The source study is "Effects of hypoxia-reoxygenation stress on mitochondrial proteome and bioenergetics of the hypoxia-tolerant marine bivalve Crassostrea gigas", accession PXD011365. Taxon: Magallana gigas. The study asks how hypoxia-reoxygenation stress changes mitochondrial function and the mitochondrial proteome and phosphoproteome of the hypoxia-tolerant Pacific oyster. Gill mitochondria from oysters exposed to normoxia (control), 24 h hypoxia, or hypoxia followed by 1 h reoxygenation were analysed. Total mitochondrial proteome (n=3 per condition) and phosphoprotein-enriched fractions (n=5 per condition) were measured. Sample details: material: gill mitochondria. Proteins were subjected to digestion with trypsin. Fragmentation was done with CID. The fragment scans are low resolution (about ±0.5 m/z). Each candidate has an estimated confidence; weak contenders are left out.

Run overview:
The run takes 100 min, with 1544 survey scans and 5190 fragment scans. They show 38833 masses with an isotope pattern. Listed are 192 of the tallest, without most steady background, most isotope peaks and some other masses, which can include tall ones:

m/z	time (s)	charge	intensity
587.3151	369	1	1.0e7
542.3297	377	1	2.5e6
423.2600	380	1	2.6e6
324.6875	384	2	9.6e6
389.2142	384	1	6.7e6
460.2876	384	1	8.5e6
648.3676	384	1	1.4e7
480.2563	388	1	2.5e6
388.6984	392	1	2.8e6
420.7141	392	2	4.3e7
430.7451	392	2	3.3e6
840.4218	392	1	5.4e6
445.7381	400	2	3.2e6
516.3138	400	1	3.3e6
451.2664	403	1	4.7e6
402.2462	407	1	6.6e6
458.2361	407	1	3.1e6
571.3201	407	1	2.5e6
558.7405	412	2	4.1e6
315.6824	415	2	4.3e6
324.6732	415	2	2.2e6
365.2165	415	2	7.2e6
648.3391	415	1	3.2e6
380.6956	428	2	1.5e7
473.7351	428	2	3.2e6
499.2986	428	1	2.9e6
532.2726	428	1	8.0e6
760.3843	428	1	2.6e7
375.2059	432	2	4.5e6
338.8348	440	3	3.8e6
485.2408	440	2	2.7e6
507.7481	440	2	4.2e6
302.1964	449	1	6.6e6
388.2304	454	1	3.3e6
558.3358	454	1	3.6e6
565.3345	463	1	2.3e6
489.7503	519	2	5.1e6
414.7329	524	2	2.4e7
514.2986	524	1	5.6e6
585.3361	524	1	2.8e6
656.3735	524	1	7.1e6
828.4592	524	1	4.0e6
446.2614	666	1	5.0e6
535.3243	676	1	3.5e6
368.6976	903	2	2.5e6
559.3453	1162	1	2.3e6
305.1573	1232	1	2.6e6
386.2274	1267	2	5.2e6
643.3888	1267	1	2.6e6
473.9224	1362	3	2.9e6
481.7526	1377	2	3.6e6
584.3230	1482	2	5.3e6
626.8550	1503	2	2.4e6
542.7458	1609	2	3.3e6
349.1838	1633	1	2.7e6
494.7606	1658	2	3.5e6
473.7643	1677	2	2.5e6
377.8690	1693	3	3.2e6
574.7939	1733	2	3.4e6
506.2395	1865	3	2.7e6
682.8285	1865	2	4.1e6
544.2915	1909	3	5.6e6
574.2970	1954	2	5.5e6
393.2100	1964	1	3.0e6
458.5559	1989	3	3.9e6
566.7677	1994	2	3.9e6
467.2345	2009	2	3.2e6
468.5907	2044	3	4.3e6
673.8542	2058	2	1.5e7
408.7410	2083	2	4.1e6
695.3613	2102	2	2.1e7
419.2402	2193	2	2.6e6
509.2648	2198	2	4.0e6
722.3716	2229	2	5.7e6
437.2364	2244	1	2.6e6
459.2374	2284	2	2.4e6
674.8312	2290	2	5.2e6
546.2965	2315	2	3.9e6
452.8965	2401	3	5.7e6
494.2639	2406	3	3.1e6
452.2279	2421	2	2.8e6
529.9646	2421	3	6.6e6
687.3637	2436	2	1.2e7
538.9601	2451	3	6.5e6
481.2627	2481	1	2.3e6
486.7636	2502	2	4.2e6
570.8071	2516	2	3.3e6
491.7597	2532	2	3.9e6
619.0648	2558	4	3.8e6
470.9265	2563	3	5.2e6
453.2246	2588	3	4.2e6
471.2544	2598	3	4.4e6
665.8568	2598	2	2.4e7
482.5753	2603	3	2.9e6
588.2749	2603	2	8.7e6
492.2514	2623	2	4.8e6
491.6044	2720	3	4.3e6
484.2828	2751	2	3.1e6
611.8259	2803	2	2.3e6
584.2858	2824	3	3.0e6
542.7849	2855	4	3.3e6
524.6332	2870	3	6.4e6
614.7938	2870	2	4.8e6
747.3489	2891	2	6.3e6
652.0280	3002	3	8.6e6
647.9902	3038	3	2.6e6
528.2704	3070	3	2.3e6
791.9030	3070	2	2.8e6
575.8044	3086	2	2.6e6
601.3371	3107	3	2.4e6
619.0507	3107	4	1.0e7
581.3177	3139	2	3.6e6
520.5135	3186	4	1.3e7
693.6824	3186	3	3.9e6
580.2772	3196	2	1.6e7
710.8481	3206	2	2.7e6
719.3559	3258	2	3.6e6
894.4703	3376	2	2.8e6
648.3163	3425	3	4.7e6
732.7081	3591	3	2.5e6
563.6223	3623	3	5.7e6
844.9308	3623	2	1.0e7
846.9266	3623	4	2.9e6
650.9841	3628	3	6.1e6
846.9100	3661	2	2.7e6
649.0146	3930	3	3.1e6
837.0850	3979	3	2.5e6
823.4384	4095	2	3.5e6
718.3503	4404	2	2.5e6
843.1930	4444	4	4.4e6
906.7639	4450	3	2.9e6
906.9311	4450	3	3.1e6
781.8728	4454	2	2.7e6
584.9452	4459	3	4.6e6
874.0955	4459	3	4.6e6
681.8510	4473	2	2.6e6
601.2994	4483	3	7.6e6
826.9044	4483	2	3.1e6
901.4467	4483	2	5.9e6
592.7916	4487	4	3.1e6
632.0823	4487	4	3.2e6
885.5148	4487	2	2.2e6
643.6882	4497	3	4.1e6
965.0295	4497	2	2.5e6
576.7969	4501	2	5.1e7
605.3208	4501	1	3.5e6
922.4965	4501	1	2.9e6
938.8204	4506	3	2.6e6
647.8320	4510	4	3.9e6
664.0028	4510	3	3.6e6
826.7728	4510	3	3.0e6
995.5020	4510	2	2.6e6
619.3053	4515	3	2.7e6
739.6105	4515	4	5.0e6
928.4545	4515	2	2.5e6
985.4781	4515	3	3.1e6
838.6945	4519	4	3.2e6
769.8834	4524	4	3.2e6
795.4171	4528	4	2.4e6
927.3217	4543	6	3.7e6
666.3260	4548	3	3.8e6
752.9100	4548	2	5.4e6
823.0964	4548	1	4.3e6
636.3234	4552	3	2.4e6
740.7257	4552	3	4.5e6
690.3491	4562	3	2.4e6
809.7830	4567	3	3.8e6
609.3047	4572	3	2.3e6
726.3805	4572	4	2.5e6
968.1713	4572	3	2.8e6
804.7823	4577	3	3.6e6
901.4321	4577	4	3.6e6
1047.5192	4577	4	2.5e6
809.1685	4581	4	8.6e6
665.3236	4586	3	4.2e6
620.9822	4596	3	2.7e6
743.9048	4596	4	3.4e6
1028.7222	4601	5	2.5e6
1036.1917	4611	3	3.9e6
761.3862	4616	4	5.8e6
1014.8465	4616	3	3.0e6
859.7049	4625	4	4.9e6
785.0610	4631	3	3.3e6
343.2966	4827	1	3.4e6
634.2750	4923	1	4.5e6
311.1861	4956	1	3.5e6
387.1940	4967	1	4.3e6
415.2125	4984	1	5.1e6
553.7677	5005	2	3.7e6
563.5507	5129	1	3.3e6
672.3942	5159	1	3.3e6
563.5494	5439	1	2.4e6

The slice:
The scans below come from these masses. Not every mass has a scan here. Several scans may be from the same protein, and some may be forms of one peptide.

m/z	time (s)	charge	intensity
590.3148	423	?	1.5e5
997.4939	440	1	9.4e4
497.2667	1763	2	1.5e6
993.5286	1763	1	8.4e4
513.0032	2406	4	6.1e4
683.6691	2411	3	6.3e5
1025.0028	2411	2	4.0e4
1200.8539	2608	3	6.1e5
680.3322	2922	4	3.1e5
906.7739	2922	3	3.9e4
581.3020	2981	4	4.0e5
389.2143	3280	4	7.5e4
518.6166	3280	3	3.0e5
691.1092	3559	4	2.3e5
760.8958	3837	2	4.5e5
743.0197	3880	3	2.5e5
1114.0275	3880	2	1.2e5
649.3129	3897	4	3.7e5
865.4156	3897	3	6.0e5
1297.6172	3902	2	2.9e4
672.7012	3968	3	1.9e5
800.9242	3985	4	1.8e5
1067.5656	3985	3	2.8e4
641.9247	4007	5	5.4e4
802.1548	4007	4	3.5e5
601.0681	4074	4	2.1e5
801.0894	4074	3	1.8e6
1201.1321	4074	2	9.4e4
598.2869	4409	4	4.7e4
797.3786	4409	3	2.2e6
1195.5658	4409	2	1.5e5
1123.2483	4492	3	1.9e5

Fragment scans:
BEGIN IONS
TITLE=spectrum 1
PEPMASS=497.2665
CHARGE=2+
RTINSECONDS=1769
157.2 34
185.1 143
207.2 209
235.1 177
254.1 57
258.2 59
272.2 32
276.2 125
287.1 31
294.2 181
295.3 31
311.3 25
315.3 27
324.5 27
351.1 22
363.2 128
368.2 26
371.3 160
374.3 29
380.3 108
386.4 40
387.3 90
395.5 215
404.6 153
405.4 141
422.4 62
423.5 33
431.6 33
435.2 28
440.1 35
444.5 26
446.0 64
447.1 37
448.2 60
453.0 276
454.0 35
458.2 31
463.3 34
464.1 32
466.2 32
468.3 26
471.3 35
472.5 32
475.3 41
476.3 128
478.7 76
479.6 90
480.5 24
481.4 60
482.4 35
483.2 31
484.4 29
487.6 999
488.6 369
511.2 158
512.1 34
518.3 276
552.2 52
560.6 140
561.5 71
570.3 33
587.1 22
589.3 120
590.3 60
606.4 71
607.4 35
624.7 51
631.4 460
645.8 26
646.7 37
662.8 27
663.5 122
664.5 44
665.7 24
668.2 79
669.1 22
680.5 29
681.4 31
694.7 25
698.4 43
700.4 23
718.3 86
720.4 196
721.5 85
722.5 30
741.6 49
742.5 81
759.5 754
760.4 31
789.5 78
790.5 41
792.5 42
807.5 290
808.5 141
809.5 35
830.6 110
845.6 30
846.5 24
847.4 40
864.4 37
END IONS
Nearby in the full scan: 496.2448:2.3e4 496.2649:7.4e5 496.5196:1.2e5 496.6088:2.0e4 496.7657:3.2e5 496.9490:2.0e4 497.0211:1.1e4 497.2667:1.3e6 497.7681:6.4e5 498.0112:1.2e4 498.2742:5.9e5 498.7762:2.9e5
Interpreted peaks: y(2) (276.2); y(4) (518.3); y(5) (631.4); y(6) (759.5); y(6)^2+ (380.3); y(7) (830.6); b(2) (235.1); b(3) (363.2); b(4) (476.3); b(5) (589.3); b(6) (718.3); b(7) (847.4); y(2)-H2O (258.2); y(6)-NH3 (742.5); b(6)-H2O (700.4); a(2) (207.2); b(5) isotope (590.3); y(6) isotope (760.4)
What it could be:
1) YAQIIEEK (confidence 0.99)

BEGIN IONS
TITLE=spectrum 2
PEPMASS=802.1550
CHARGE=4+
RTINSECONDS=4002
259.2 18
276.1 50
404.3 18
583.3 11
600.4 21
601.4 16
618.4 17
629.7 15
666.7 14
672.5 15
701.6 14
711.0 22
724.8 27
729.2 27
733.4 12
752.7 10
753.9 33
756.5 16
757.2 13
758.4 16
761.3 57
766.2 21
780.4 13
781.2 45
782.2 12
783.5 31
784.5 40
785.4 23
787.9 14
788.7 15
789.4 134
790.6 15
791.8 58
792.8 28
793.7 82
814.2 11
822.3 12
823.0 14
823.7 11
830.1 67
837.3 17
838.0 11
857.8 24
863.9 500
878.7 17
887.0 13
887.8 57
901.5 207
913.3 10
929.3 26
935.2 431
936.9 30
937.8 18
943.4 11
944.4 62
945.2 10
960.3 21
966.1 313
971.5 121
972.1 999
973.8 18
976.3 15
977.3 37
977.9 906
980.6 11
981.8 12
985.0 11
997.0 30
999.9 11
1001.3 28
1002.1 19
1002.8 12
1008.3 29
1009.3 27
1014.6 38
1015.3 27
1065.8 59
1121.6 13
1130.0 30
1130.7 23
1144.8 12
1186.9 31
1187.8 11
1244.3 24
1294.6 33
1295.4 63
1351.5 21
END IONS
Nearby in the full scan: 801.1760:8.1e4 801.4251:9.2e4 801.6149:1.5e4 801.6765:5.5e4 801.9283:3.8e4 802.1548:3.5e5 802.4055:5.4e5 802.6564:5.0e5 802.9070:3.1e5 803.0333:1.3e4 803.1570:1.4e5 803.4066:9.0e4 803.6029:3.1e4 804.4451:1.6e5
Interpreted peaks: y(16)^2+ (1008.3); y(17)^2+ (1065.8); y(18)^2+ (1130.0); y(19)^2+ (1186.9); y(20)^2+ (1244.3); y(21)^2+ (1294.6); y(21)^3+ (863.9); y(22)^2+ (1351.5); b(5)-H2O (600.4); b(16)-H2O^2+ (966.1); b(15)-H2O^2+ or y(22)^3+ (901.5); y(23)^3+ or y(15)-H2O^2+ (935.2); y(24)-H2O^3+ or b(24)-H2O^3+ (971.5); y(24)^3+ or b(24)^3+ (977.9)
What it could be:
1) FQQTITDLEDQLEEEEQSRQKLQLEK (confidence 0.99)

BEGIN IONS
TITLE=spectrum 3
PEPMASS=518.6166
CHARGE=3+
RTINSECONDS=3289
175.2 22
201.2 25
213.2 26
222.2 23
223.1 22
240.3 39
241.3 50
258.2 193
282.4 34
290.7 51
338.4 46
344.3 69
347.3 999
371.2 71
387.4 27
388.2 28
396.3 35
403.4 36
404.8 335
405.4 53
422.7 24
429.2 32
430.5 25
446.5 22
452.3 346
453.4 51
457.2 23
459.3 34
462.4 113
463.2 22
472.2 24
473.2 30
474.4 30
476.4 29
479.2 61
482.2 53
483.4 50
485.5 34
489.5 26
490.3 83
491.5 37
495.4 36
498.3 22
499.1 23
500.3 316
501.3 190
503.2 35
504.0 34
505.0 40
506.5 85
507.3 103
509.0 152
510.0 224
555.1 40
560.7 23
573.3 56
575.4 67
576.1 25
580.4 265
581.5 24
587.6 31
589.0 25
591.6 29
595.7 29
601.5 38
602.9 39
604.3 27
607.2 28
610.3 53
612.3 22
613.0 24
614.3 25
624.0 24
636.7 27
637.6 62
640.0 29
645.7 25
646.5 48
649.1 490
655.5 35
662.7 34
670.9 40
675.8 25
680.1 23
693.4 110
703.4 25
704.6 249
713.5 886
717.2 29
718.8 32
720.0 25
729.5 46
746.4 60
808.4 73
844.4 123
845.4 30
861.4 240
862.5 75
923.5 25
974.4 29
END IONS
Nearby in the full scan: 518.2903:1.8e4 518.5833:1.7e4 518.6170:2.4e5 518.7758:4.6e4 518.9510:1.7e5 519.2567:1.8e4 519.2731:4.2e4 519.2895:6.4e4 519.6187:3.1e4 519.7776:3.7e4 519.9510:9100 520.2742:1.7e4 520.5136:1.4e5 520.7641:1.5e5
Interpreted peaks: y(1) (175.2); y(3) (452.3); y(4) (580.4); y(5) (693.4); y(5)^2+ (347.3); y(6) (808.4); y(6)^2+ (404.8); y(7) (923.5); y(7)^2+ (462.4); y(10)^2+ (649.1); y(11)^2+ (713.5); b(2) (258.2); b(6) (746.4); b(7) (861.4); y(8)-H2O^2+ (510.0); y(11)-H2O^2+ (704.6); b(4)-H2O (500.3); b(7)-NH3 (844.4); a(4) (490.3); y(3) isotope (453.4); y(4) isotope (581.5); b(7)-NH3 isotope (845.4); b(7) isotope (862.5)
What it could be:
1) KEFLLDDIKNYR (confidence 0.99)

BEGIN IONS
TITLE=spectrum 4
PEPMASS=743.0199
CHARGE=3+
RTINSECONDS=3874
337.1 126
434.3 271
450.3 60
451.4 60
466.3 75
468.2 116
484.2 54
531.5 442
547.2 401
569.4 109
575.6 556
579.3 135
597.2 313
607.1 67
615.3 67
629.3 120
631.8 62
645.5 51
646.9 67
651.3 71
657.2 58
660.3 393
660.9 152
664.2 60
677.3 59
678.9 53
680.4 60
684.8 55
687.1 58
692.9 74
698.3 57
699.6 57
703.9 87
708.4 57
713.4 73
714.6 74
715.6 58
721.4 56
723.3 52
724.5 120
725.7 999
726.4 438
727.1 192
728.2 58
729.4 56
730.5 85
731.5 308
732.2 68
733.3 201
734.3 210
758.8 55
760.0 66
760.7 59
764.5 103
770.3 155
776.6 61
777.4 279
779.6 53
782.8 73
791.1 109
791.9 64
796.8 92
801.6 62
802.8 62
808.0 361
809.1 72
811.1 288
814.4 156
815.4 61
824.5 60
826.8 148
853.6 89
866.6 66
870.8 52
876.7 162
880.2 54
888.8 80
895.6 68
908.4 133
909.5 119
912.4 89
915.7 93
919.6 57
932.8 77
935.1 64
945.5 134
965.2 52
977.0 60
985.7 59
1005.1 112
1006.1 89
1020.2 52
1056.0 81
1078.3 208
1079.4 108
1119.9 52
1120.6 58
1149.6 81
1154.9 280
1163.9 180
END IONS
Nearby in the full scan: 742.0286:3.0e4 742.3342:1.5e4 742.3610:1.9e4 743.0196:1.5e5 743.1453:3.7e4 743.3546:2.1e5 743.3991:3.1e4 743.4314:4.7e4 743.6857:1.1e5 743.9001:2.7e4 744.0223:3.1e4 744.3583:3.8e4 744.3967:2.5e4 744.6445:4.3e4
Interpreted peaks: y(3) (451.4); y(7) (866.6); y(9)^2+ (547.2); y(10) (1149.6); y(10)^2+ (575.6); y(11)^2+ (631.8); y(12)^2+ (660.3); y(13)^2+ (725.7); y(15)^2+ (811.1); y(16)^2+ (876.7); y(17)^2+ (912.4); b(6) (607.1); b(7) (664.2); b(8) (777.4); b(9) (908.4); b(11) (1078.3); b(17)^2+ (853.6); b(19)^2+ (945.5); a(6) (579.3); b(11) isotope (1079.4)
What it could be:
1) STSEAMGIMGIGPEEQSAIYR (confidence 0.99)

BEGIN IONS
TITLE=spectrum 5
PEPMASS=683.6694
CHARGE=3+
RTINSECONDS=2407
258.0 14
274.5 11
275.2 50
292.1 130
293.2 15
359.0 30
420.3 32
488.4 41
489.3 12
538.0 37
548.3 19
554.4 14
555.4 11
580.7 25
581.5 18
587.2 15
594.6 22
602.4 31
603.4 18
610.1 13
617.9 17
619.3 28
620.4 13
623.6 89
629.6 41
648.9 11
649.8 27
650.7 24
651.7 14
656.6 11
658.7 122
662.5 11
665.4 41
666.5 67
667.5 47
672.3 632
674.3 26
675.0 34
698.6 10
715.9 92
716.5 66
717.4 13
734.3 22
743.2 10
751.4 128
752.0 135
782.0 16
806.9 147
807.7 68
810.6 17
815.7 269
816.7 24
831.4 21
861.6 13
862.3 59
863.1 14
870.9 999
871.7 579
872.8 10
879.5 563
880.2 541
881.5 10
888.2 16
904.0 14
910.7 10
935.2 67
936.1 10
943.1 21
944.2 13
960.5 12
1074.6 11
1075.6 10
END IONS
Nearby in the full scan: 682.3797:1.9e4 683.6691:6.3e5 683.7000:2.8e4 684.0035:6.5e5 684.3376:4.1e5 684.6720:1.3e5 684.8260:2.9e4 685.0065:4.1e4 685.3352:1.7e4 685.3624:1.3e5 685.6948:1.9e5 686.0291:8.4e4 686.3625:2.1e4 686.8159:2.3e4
Interpreted peaks: y(6) (716.5); y(7) (831.4); y(10)^2+ (594.6); y(12)^2+ (715.9); y(13)^2+ (751.4); y(14)^2+ (815.7); y(15)^2+ (879.5); b(2) (292.1); b(3) (420.3); b(5) (619.3); b(6) (734.3); b(7) (862.3); b(5)-NH3 (602.4); y(16)-H2O^3+ or y(16)-NH3^3+ (623.6); y(11)^2+ or b(11)-H2O^2+ (658.7); y(14)-NH3^2+ or y(14)-H2O^2+ (806.9); b(5) isotope (620.4); y(6) isotope (717.4); b(7) isotope (863.1)
What it could be:
1) YQQQADQLNEDLDNVKK (confidence 0.99)

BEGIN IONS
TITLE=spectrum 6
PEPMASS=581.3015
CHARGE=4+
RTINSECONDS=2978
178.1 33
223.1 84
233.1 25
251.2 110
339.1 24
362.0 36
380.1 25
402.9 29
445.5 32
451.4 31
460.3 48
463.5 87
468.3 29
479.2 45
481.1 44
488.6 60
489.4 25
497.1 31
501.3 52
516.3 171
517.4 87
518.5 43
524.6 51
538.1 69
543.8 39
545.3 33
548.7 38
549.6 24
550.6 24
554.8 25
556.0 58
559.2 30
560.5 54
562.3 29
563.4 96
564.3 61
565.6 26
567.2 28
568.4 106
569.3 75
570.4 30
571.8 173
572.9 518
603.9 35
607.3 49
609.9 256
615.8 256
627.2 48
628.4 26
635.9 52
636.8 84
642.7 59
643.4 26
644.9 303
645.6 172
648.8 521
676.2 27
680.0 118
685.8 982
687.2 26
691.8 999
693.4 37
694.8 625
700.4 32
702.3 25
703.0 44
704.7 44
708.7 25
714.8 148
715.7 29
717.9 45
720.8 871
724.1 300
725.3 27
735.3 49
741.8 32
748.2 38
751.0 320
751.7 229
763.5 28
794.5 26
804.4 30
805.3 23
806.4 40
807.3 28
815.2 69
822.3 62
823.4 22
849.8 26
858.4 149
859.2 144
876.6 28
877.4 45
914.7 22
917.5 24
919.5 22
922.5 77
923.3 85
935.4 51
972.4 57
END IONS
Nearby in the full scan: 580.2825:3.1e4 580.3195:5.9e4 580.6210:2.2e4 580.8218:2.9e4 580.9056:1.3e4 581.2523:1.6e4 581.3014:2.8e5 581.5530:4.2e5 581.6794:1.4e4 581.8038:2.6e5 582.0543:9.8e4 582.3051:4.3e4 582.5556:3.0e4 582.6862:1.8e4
Interpreted peaks: y(4) (445.5); y(12)^2+ (694.8); y(12)^3+ (463.5); y(13)^2+ (751.0); y(15)^2+ (858.4); y(15)^3+ (572.9); y(16)^3+ (615.8); y(17)^3+ (648.8); y(18)^3+ (691.8); y(19)^3+ (720.8); b(2) (251.2); y(10)-H2O^2+ (571.8); y(11)^2+ or y(6) (644.9); y(12)-H2O^2+ or y(18)-H2O^3+ (685.8)
What it could be:
1) YSEVQSQLVEEEEKAKQLGK (confidence 0.99)

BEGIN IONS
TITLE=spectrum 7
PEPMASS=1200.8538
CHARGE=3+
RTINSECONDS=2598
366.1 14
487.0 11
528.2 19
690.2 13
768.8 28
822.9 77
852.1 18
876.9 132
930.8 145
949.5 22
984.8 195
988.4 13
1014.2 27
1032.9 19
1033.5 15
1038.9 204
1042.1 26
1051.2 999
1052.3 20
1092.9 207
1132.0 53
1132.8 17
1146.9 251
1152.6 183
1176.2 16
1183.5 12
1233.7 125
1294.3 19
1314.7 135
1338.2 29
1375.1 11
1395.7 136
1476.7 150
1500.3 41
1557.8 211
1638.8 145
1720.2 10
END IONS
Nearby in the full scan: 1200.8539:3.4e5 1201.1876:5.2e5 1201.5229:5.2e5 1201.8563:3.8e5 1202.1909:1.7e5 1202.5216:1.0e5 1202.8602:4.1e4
Interpreted peaks: none made
What it could be: unidentified

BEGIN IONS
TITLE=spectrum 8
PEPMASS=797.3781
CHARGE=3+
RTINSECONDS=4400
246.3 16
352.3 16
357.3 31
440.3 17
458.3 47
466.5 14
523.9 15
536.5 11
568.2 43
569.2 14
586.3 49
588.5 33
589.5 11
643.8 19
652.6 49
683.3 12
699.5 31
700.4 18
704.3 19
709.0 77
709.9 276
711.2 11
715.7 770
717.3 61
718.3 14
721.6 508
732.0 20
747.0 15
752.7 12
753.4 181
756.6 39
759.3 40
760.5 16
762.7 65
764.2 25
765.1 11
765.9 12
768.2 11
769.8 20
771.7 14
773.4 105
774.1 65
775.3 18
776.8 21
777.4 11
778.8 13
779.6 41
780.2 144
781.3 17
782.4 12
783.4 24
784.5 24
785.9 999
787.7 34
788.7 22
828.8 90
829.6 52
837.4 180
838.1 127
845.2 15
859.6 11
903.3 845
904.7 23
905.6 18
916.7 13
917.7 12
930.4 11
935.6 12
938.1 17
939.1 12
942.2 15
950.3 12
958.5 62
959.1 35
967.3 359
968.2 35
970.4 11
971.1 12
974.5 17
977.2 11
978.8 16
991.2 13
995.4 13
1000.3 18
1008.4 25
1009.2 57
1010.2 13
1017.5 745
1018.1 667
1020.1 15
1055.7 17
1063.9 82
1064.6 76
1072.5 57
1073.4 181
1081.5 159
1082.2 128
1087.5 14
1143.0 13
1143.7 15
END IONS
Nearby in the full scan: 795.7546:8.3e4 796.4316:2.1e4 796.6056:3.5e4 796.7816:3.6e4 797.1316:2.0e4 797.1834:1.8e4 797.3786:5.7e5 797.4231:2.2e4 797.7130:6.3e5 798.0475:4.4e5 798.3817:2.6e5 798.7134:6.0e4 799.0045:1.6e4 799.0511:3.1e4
Interpreted peaks: y(10)^2+ (588.5); y(11)^2+ (652.6); y(12)^2+ (709.0); y(13)^2+ (773.4); y(14)^2+ (837.4); y(15)^2+ (903.3); y(16)^2+ (967.3); y(17)^2+ (1017.5); y(18)^2+ (1081.5); b(4) (458.3); b(5) (586.3); b(6) (717.3); b(18)^2+ (1073.4); b(5)-H2O (568.2); b(18)-H2O^2+ (1063.9); y(18)^3+ or b(12)-H2O^2+ (721.6); y(19)-H2O^3+ or y(19)-NH3^3+ (753.4); y(14)-H2O^2+ or y(14)-NH3^2+ (828.8); b(5)-H2O isotope (569.2); b(6) isotope (718.3)
What it could be:
1) DLQTQMQELQEDLDAEKEAR (confidence 0.99)

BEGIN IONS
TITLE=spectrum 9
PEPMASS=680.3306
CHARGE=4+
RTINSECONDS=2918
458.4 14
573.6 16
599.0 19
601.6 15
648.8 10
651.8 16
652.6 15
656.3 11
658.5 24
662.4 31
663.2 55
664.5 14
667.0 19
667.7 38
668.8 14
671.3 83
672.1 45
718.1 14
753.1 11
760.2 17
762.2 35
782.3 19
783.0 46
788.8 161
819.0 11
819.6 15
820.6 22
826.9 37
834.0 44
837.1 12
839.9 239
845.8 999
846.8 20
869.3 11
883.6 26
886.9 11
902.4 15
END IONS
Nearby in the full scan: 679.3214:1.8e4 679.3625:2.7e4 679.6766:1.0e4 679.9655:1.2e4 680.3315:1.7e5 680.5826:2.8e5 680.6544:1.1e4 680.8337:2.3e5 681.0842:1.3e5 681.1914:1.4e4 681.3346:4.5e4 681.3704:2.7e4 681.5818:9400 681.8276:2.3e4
Interpreted peaks: y(14)^2+ (762.2); y(21)^3+ (788.8); y(23)^3+ (845.8); b(12)-H2O^2+ or y(13)-H2O^2+ (671.3)
What it could be:
1) ALGNPDHEFTNYGTGNKDTLDTIPK (confidence 0.99)

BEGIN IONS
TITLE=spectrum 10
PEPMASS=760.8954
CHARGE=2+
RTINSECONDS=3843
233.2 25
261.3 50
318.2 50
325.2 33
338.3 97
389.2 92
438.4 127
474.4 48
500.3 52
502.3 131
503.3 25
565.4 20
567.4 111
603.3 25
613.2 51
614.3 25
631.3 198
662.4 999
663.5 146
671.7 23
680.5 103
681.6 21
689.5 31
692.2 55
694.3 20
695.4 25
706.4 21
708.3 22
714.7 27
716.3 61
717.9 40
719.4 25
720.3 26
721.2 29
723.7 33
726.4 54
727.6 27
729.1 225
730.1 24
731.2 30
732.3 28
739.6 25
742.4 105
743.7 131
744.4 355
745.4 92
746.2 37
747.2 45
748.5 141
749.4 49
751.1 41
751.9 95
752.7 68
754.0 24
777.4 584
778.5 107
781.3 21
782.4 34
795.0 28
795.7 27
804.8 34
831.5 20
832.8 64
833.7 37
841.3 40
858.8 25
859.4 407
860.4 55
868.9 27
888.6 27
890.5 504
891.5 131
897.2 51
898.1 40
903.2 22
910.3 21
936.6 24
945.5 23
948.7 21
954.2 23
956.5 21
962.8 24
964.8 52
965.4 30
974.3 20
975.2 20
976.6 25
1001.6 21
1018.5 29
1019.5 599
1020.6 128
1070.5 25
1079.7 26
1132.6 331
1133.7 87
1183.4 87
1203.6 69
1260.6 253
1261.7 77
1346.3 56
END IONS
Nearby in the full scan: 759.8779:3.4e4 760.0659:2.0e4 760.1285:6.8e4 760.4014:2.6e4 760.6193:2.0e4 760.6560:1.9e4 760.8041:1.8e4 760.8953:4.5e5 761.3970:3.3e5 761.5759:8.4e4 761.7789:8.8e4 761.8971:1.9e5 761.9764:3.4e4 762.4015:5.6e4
Interpreted peaks: y(2) (338.3); y(4) (565.4); y(5) (662.4); y(6) (777.4); y(7) (890.5); y(8) (1019.5); y(9) (1132.6); y(10) (1203.6); y(11) (1260.6); b(2) (261.3); b(3) (318.2); b(4) (389.2); b(5) (502.3); b(6) (631.3); b(7) (744.4); b(8) (859.4); b(9) (956.5); b(10) (1070.5); y(8)-H2O (1001.6); b(6)-H2O (613.2); b(7)-H2O (726.4); a(2) (233.2); a(5) (474.4); a(6) (603.3); p-H2O^2+ (751.9); b(5) isotope (503.3); b(6)-H2O isotope (614.3); y(5) isotope (663.5); b(7)-H2O isotope (727.6); b(7) isotope (745.4); y(6) isotope (778.5); b(8) isotope (860.4); y(7) isotope (891.5); y(8) isotope (1020.6); y(9) isotope (1133.7); y(11) isotope (1261.7)
What it could be:
1) M[+15.9949]IGALELDPNLYR (confidence 0.99)

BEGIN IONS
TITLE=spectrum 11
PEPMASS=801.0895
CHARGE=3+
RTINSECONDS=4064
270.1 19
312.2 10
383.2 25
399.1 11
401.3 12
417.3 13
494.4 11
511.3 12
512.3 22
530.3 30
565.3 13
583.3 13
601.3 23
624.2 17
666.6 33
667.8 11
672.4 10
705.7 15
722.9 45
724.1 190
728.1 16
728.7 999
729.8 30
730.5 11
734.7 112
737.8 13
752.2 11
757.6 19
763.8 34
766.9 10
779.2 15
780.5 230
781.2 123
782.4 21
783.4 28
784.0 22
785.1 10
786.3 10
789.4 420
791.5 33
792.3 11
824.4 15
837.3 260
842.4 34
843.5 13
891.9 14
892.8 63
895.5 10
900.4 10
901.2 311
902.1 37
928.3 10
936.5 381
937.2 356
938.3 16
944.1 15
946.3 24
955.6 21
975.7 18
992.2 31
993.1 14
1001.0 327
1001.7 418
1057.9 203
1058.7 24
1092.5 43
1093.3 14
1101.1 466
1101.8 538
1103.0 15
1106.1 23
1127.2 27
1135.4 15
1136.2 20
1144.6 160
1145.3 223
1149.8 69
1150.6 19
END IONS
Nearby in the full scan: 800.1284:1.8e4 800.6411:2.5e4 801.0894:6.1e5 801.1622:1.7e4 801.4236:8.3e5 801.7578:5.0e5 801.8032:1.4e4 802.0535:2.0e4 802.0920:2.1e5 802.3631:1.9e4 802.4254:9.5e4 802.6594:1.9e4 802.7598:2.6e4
Interpreted peaks: y(12)^2+ (666.6); y(13)^2+ (724.1); y(14)^2+ (780.5); y(15)^2+ (837.3); y(16)^2+ (901.2); y(17)^2+ (936.5); y(18)^2+ (1001.0); y(19)^2+ (1057.9); y(20)^2+ (1101.1); y(20)^3+ (734.7); y(21)^2+ (1144.6); b(5) (530.3); b(6) (601.3); b(8) (842.4); b(9) (955.6); b(4)-H2O (383.2); b(5)-H2O (512.3); b(8) isotope (843.5)
What it could be:
1) ISSLEAQLLDAQELANEETKAK (confidence 0.99)

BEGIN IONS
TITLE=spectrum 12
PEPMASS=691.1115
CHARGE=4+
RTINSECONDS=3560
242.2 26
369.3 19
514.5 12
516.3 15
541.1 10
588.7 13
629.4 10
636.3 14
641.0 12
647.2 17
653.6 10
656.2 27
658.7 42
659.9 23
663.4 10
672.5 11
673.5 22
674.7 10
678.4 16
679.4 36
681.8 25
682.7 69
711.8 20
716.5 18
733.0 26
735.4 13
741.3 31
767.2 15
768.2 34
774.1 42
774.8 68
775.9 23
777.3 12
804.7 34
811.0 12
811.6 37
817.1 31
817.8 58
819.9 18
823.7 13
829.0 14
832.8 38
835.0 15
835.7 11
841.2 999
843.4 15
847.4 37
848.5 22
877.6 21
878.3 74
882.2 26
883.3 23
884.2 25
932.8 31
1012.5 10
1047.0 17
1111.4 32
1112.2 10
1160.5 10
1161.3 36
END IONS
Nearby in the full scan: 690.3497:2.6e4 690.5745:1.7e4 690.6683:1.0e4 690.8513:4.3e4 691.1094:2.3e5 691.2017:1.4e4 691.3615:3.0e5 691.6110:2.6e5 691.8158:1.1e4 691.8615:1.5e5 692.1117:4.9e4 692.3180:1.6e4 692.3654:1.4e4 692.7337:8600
Interpreted peaks: y(15)^2+ (832.8); y(16)^2+ (882.2); y(17)^2+ (932.8); y(20)^2+ (1111.4); b(2) (242.2); b(15)-H2O^2+ or y(23)^3+ (841.2)
What it could be:
1) LQAEVEDLTVELETQKSAVSNSDKK (confidence 0.99)

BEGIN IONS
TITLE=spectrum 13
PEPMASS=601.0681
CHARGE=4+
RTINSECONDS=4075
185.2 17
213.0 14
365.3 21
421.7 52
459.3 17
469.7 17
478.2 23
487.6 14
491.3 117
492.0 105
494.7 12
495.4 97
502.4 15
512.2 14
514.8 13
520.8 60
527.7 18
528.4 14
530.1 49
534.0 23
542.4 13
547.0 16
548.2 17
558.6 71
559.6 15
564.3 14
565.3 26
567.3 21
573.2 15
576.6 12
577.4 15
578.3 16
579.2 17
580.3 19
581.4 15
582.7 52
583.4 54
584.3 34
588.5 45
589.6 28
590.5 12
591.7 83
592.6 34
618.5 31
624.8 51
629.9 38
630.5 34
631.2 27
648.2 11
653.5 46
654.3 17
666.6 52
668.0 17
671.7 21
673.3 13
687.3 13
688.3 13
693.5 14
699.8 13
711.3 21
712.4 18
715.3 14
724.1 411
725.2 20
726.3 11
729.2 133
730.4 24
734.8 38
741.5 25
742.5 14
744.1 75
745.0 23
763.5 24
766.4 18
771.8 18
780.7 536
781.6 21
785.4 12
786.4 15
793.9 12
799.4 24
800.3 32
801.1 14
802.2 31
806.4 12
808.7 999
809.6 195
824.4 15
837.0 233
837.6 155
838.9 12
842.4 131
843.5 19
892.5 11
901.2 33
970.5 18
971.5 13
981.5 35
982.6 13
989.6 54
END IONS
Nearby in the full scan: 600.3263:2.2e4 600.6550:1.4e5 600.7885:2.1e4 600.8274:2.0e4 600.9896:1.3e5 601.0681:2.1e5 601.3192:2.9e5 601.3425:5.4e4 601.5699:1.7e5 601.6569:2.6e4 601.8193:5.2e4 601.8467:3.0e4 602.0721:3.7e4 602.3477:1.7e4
Same neutral mass as scan 11, at another charge and at about the same time. The peaks in common include scan 11's b(5), b(8), y(13)^2+, y(14)^2+ and y(15)^2+.
Interpreted peaks: y(13)^2+ (724.1); y(14)^2+ (780.7); y(15)^2+ (837.0); b(5) (530.1); b(7) (729.2); b(8) (842.4); b(7)-H2O (711.3); b(7) isotope (730.4); b(8) isotope (843.5)
What it could be:
1) ISSLEAQLLDAQELANEETKAK (confidence 0.99)

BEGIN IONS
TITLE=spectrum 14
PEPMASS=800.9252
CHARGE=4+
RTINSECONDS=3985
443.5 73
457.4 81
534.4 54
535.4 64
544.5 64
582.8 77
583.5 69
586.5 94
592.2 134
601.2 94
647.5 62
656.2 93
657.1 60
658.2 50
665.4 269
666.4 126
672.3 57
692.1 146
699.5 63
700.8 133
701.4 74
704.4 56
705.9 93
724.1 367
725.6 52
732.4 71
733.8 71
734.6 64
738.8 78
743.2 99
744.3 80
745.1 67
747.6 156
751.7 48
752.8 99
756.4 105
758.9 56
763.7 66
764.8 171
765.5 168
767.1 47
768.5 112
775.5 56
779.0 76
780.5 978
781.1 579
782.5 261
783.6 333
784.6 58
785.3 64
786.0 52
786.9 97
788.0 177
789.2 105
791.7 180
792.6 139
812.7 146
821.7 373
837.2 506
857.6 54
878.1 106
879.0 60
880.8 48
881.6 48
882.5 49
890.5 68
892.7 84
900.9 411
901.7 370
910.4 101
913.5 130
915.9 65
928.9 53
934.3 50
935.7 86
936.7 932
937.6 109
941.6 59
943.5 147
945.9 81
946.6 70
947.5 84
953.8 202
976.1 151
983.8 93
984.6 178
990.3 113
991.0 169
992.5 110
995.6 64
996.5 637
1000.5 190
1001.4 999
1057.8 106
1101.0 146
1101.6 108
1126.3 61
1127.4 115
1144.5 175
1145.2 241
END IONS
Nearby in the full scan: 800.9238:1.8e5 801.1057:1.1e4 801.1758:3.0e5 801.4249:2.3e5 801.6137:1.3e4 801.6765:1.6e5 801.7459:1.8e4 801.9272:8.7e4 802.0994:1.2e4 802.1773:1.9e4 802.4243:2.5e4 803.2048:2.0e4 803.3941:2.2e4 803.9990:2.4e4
Against scan 11, this peptide measures about 799.43 Da heavier. The peaks in common include scan 11's y(14)^2+, y(15)^2+, y(16)^2+, y(17)^2+, y(18)^2+, y(19)^2+, y(20)^2+ and y(21)^2+.
Interpreted peaks: y(8) (890.5); y(13)^2+ (724.1); y(14)^2+ (780.5); y(15)^2+ (837.2); y(16)^2+ (900.9); y(17)^2+ (936.7); y(18)^2+ (1001.4); y(19)^2+ (1057.8); y(20)^2+ (1101.0); y(21)^2+ (1144.5); y(27)^3+ (996.5); b(6) (672.3); b(8) (913.5); b(9) (1000.5); b(12)^2+ (665.4); b(14)^2+ (764.8); b(15)^2+ (821.7); b(16)^2+ (878.1); b(17)^2+ (935.7); b(7)-H2O (782.5); b(8)^2+ or b(4) (457.4); y(16)^3+ or b(11)^2+ (601.2)
What it could be:
1) TIQNSQKISSLEAQLLDAQELANEETKAK (confidence 0.99)

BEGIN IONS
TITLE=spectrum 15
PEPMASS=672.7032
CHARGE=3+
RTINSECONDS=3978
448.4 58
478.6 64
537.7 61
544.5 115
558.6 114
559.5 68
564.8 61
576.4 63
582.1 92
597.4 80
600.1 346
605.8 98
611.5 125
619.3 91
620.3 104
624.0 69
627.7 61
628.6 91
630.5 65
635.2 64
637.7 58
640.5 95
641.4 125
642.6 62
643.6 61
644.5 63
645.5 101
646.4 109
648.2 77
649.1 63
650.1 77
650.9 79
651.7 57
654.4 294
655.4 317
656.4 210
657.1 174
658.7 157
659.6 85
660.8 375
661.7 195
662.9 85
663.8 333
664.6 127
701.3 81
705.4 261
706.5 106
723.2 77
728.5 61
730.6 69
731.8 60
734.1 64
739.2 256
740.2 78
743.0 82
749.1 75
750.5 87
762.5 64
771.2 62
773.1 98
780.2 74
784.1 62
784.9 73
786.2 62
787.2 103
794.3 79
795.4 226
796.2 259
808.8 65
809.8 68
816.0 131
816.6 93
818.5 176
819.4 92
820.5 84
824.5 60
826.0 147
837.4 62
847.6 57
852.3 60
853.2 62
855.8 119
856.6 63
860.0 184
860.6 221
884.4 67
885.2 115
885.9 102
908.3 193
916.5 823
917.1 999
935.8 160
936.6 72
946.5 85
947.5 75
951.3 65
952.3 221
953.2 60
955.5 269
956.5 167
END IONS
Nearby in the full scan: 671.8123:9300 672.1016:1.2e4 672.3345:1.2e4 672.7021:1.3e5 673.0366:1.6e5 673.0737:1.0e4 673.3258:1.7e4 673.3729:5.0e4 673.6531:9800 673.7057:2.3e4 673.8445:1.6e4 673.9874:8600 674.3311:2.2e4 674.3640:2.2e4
Interpreted peaks: y(5) (576.4); y(6) (705.4); y(7) (818.5); y(8) (946.5); y(13)^2+ (739.2); y(14)^2+ (795.4); y(15)^2+ (860.0); y(16)^2+ (916.5); y(17)^2+ (952.3); b(11)^2+ (600.1); b(16)^2+ (885.2); b(17)^2+ (935.8); y(6) isotope (706.5); y(7) isotope (819.4)
What it could be:
1) LALELESVSKQLEQAETK (confidence 0.99)

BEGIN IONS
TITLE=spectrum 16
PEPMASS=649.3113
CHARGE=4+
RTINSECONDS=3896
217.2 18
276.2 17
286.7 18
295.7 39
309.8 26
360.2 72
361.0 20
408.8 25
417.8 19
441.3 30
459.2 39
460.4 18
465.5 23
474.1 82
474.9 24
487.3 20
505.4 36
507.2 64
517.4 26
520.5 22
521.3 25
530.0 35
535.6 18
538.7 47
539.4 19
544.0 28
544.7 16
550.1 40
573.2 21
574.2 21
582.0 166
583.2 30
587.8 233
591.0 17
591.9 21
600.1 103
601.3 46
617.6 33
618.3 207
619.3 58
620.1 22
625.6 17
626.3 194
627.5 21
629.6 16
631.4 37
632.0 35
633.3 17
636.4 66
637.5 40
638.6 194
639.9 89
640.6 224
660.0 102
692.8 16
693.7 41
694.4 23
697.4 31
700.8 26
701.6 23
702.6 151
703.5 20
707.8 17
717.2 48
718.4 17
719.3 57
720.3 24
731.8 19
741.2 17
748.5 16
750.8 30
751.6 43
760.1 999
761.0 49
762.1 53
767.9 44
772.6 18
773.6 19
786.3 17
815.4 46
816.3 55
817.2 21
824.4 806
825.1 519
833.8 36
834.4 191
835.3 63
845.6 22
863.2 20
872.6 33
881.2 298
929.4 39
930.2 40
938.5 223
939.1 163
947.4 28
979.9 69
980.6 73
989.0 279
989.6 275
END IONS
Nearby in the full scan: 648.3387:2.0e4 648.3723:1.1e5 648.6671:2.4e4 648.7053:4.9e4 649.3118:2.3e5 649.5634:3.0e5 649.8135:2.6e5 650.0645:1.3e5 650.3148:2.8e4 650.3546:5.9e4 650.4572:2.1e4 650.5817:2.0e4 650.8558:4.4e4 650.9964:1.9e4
Against scan 2, the neutral mass is about 611.37 Da lighter. Shifted by that mass, divided by the ion's charge: that scan's y(16)^2+ to 702.6 (y(11)^2+ here), y(17)^2+ to 760.1 (y(12)^2+ here), y(18)^2+ to 824.4 (y(13)^2+ here), y(19)^2+ to 881.2 (y(14)^2+ here), y(20)^2+ to 938.5 (y(15)^2+ here).
Interpreted peaks: y(10)^2+ (638.6); y(11)^2+ (702.6); y(12)^2+ (760.1); y(13)^2+ (824.4); y(14)^2+ (881.2); y(15)^2+ (938.5); y(15)^3+ (626.3); y(16)^2+ (989.0); b(5) (618.3); b(6) (719.3); b(7) (834.4); b(8) (947.4); b(4)-H2O (487.3); b(5) isotope (619.3); b(6) isotope (720.3); b(7) isotope (835.3)
What it could be:
1) FQQTITDLEDQLEEEEQSRQK (confidence 0.99)

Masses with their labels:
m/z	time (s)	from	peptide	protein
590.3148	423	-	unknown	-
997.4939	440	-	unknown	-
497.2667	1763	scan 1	YAQIIEEK	Myosin heavy chain, non-muscle (K1QXX7)
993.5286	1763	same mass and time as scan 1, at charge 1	YAQIIEEK	Myosin heavy chain, non-muscle (K1QXX7)
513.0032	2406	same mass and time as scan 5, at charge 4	YQQQADQLNEDLDNVKK	Myosin heavy chain, non-muscle (K1QXX7)
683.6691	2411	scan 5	YQQQADQLNEDLDNVKK	Myosin heavy chain, non-muscle (K1QXX7)
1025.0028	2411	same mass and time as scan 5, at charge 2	YQQQADQLNEDLDNVKK	Myosin heavy chain, non-muscle (K1QXX7)
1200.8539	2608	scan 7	unknown	-
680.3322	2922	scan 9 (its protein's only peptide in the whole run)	ALGNPDHEFTNYGTGNKDTLDTIPK	Insulin-degrading enzyme (A0A8W8IQI0) (rests on one peptide)
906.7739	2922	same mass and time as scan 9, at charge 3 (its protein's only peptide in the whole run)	ALGNPDHEFTNYGTGNKDTLDTIPK	Insulin-degrading enzyme (A0A8W8IQI0) (rests on one peptide)
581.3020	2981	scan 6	YSEVQSQLVEEEEKAKQLGK	Myosin heavy chain, non-muscle (K1QXX7)
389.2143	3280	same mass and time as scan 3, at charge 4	KEFLLDDIKNYR	Myosin heavy chain, non-muscle (K1QXX7)
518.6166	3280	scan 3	KEFLLDDIKNYR	Myosin heavy chain, non-muscle (K1QXX7)
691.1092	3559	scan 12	LQAEVEDLTVELETQKSAVSNSDKK	Myosin heavy chain, non-muscle (K1QXX7)
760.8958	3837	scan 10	M[+15.9949]IGALELDPNLYR	Myosin heavy chain, non-muscle (K1QXX7)
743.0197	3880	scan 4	STSEAMGIMGIGPEEQSAIYR	Myosin heavy chain, non-muscle (K1QXX7)
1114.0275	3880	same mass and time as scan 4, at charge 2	STSEAMGIMGIGPEEQSAIYR	Myosin heavy chain, non-muscle (K1QXX7)
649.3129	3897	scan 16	FQQTITDLEDQLEEEEQSRQK	Myosin heavy chain, non-muscle (K1QXX7)
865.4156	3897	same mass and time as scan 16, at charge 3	FQQTITDLEDQLEEEEQSRQK	Myosin heavy chain, non-muscle (K1QXX7)
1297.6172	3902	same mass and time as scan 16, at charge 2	FQQTITDLEDQLEEEEQSRQK	Myosin heavy chain, non-muscle (K1QXX7)
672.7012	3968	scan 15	LALELESVSKQLEQAETK	Myosin heavy chain, non-muscle (K1QXX7)
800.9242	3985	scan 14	TIQNSQKISSLEAQLLDAQELANEETKAK	Myosin heavy chain, non-muscle (K1QXX7)
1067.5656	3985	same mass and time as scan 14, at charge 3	TIQNSQKISSLEAQLLDAQELANEETKAK	Myosin heavy chain, non-muscle (K1QXX7)
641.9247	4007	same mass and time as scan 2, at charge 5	FQQTITDLEDQLEEEEQSRQKLQLEK	Myosin heavy chain, non-muscle (K1QXX7)
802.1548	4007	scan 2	FQQTITDLEDQLEEEEQSRQKLQLEK	Myosin heavy chain, non-muscle (K1QXX7)
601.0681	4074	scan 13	ISSLEAQLLDAQELANEETKAK	Myosin heavy chain, non-muscle (K1QXX7)
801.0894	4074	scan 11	ISSLEAQLLDAQELANEETKAK	Myosin heavy chain, non-muscle (K1QXX7)
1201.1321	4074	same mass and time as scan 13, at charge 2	ISSLEAQLLDAQELANEETKAK	Myosin heavy chain, non-muscle (K1QXX7)
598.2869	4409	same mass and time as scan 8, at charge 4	DLQTQMQELQEDLDAEKEAR	Myosin heavy chain, non-muscle (K1QXX7)
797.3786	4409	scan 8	DLQTQMQELQEDLDAEKEAR	Myosin heavy chain, non-muscle (K1QXX7)
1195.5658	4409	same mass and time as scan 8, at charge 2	DLQTQMQELQEDLDAEKEAR	Myosin heavy chain, non-muscle (K1QXX7)
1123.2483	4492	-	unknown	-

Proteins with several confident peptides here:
- Scans 1, 2, 3, 4, 5, 6, 8, 10, 11, 12, 13, 14, 15 and 16: 13 peptides of Myosin heavy chain, non-muscle (CGI_10008717, K1QXX7, Magallana gigas). These scans cover residues 68-79, 99-119, 514-526, 646-653, 712-737, 772-791, 879-898, 965-981, 1049-1095 and 1189-1213 of its 1727 residues.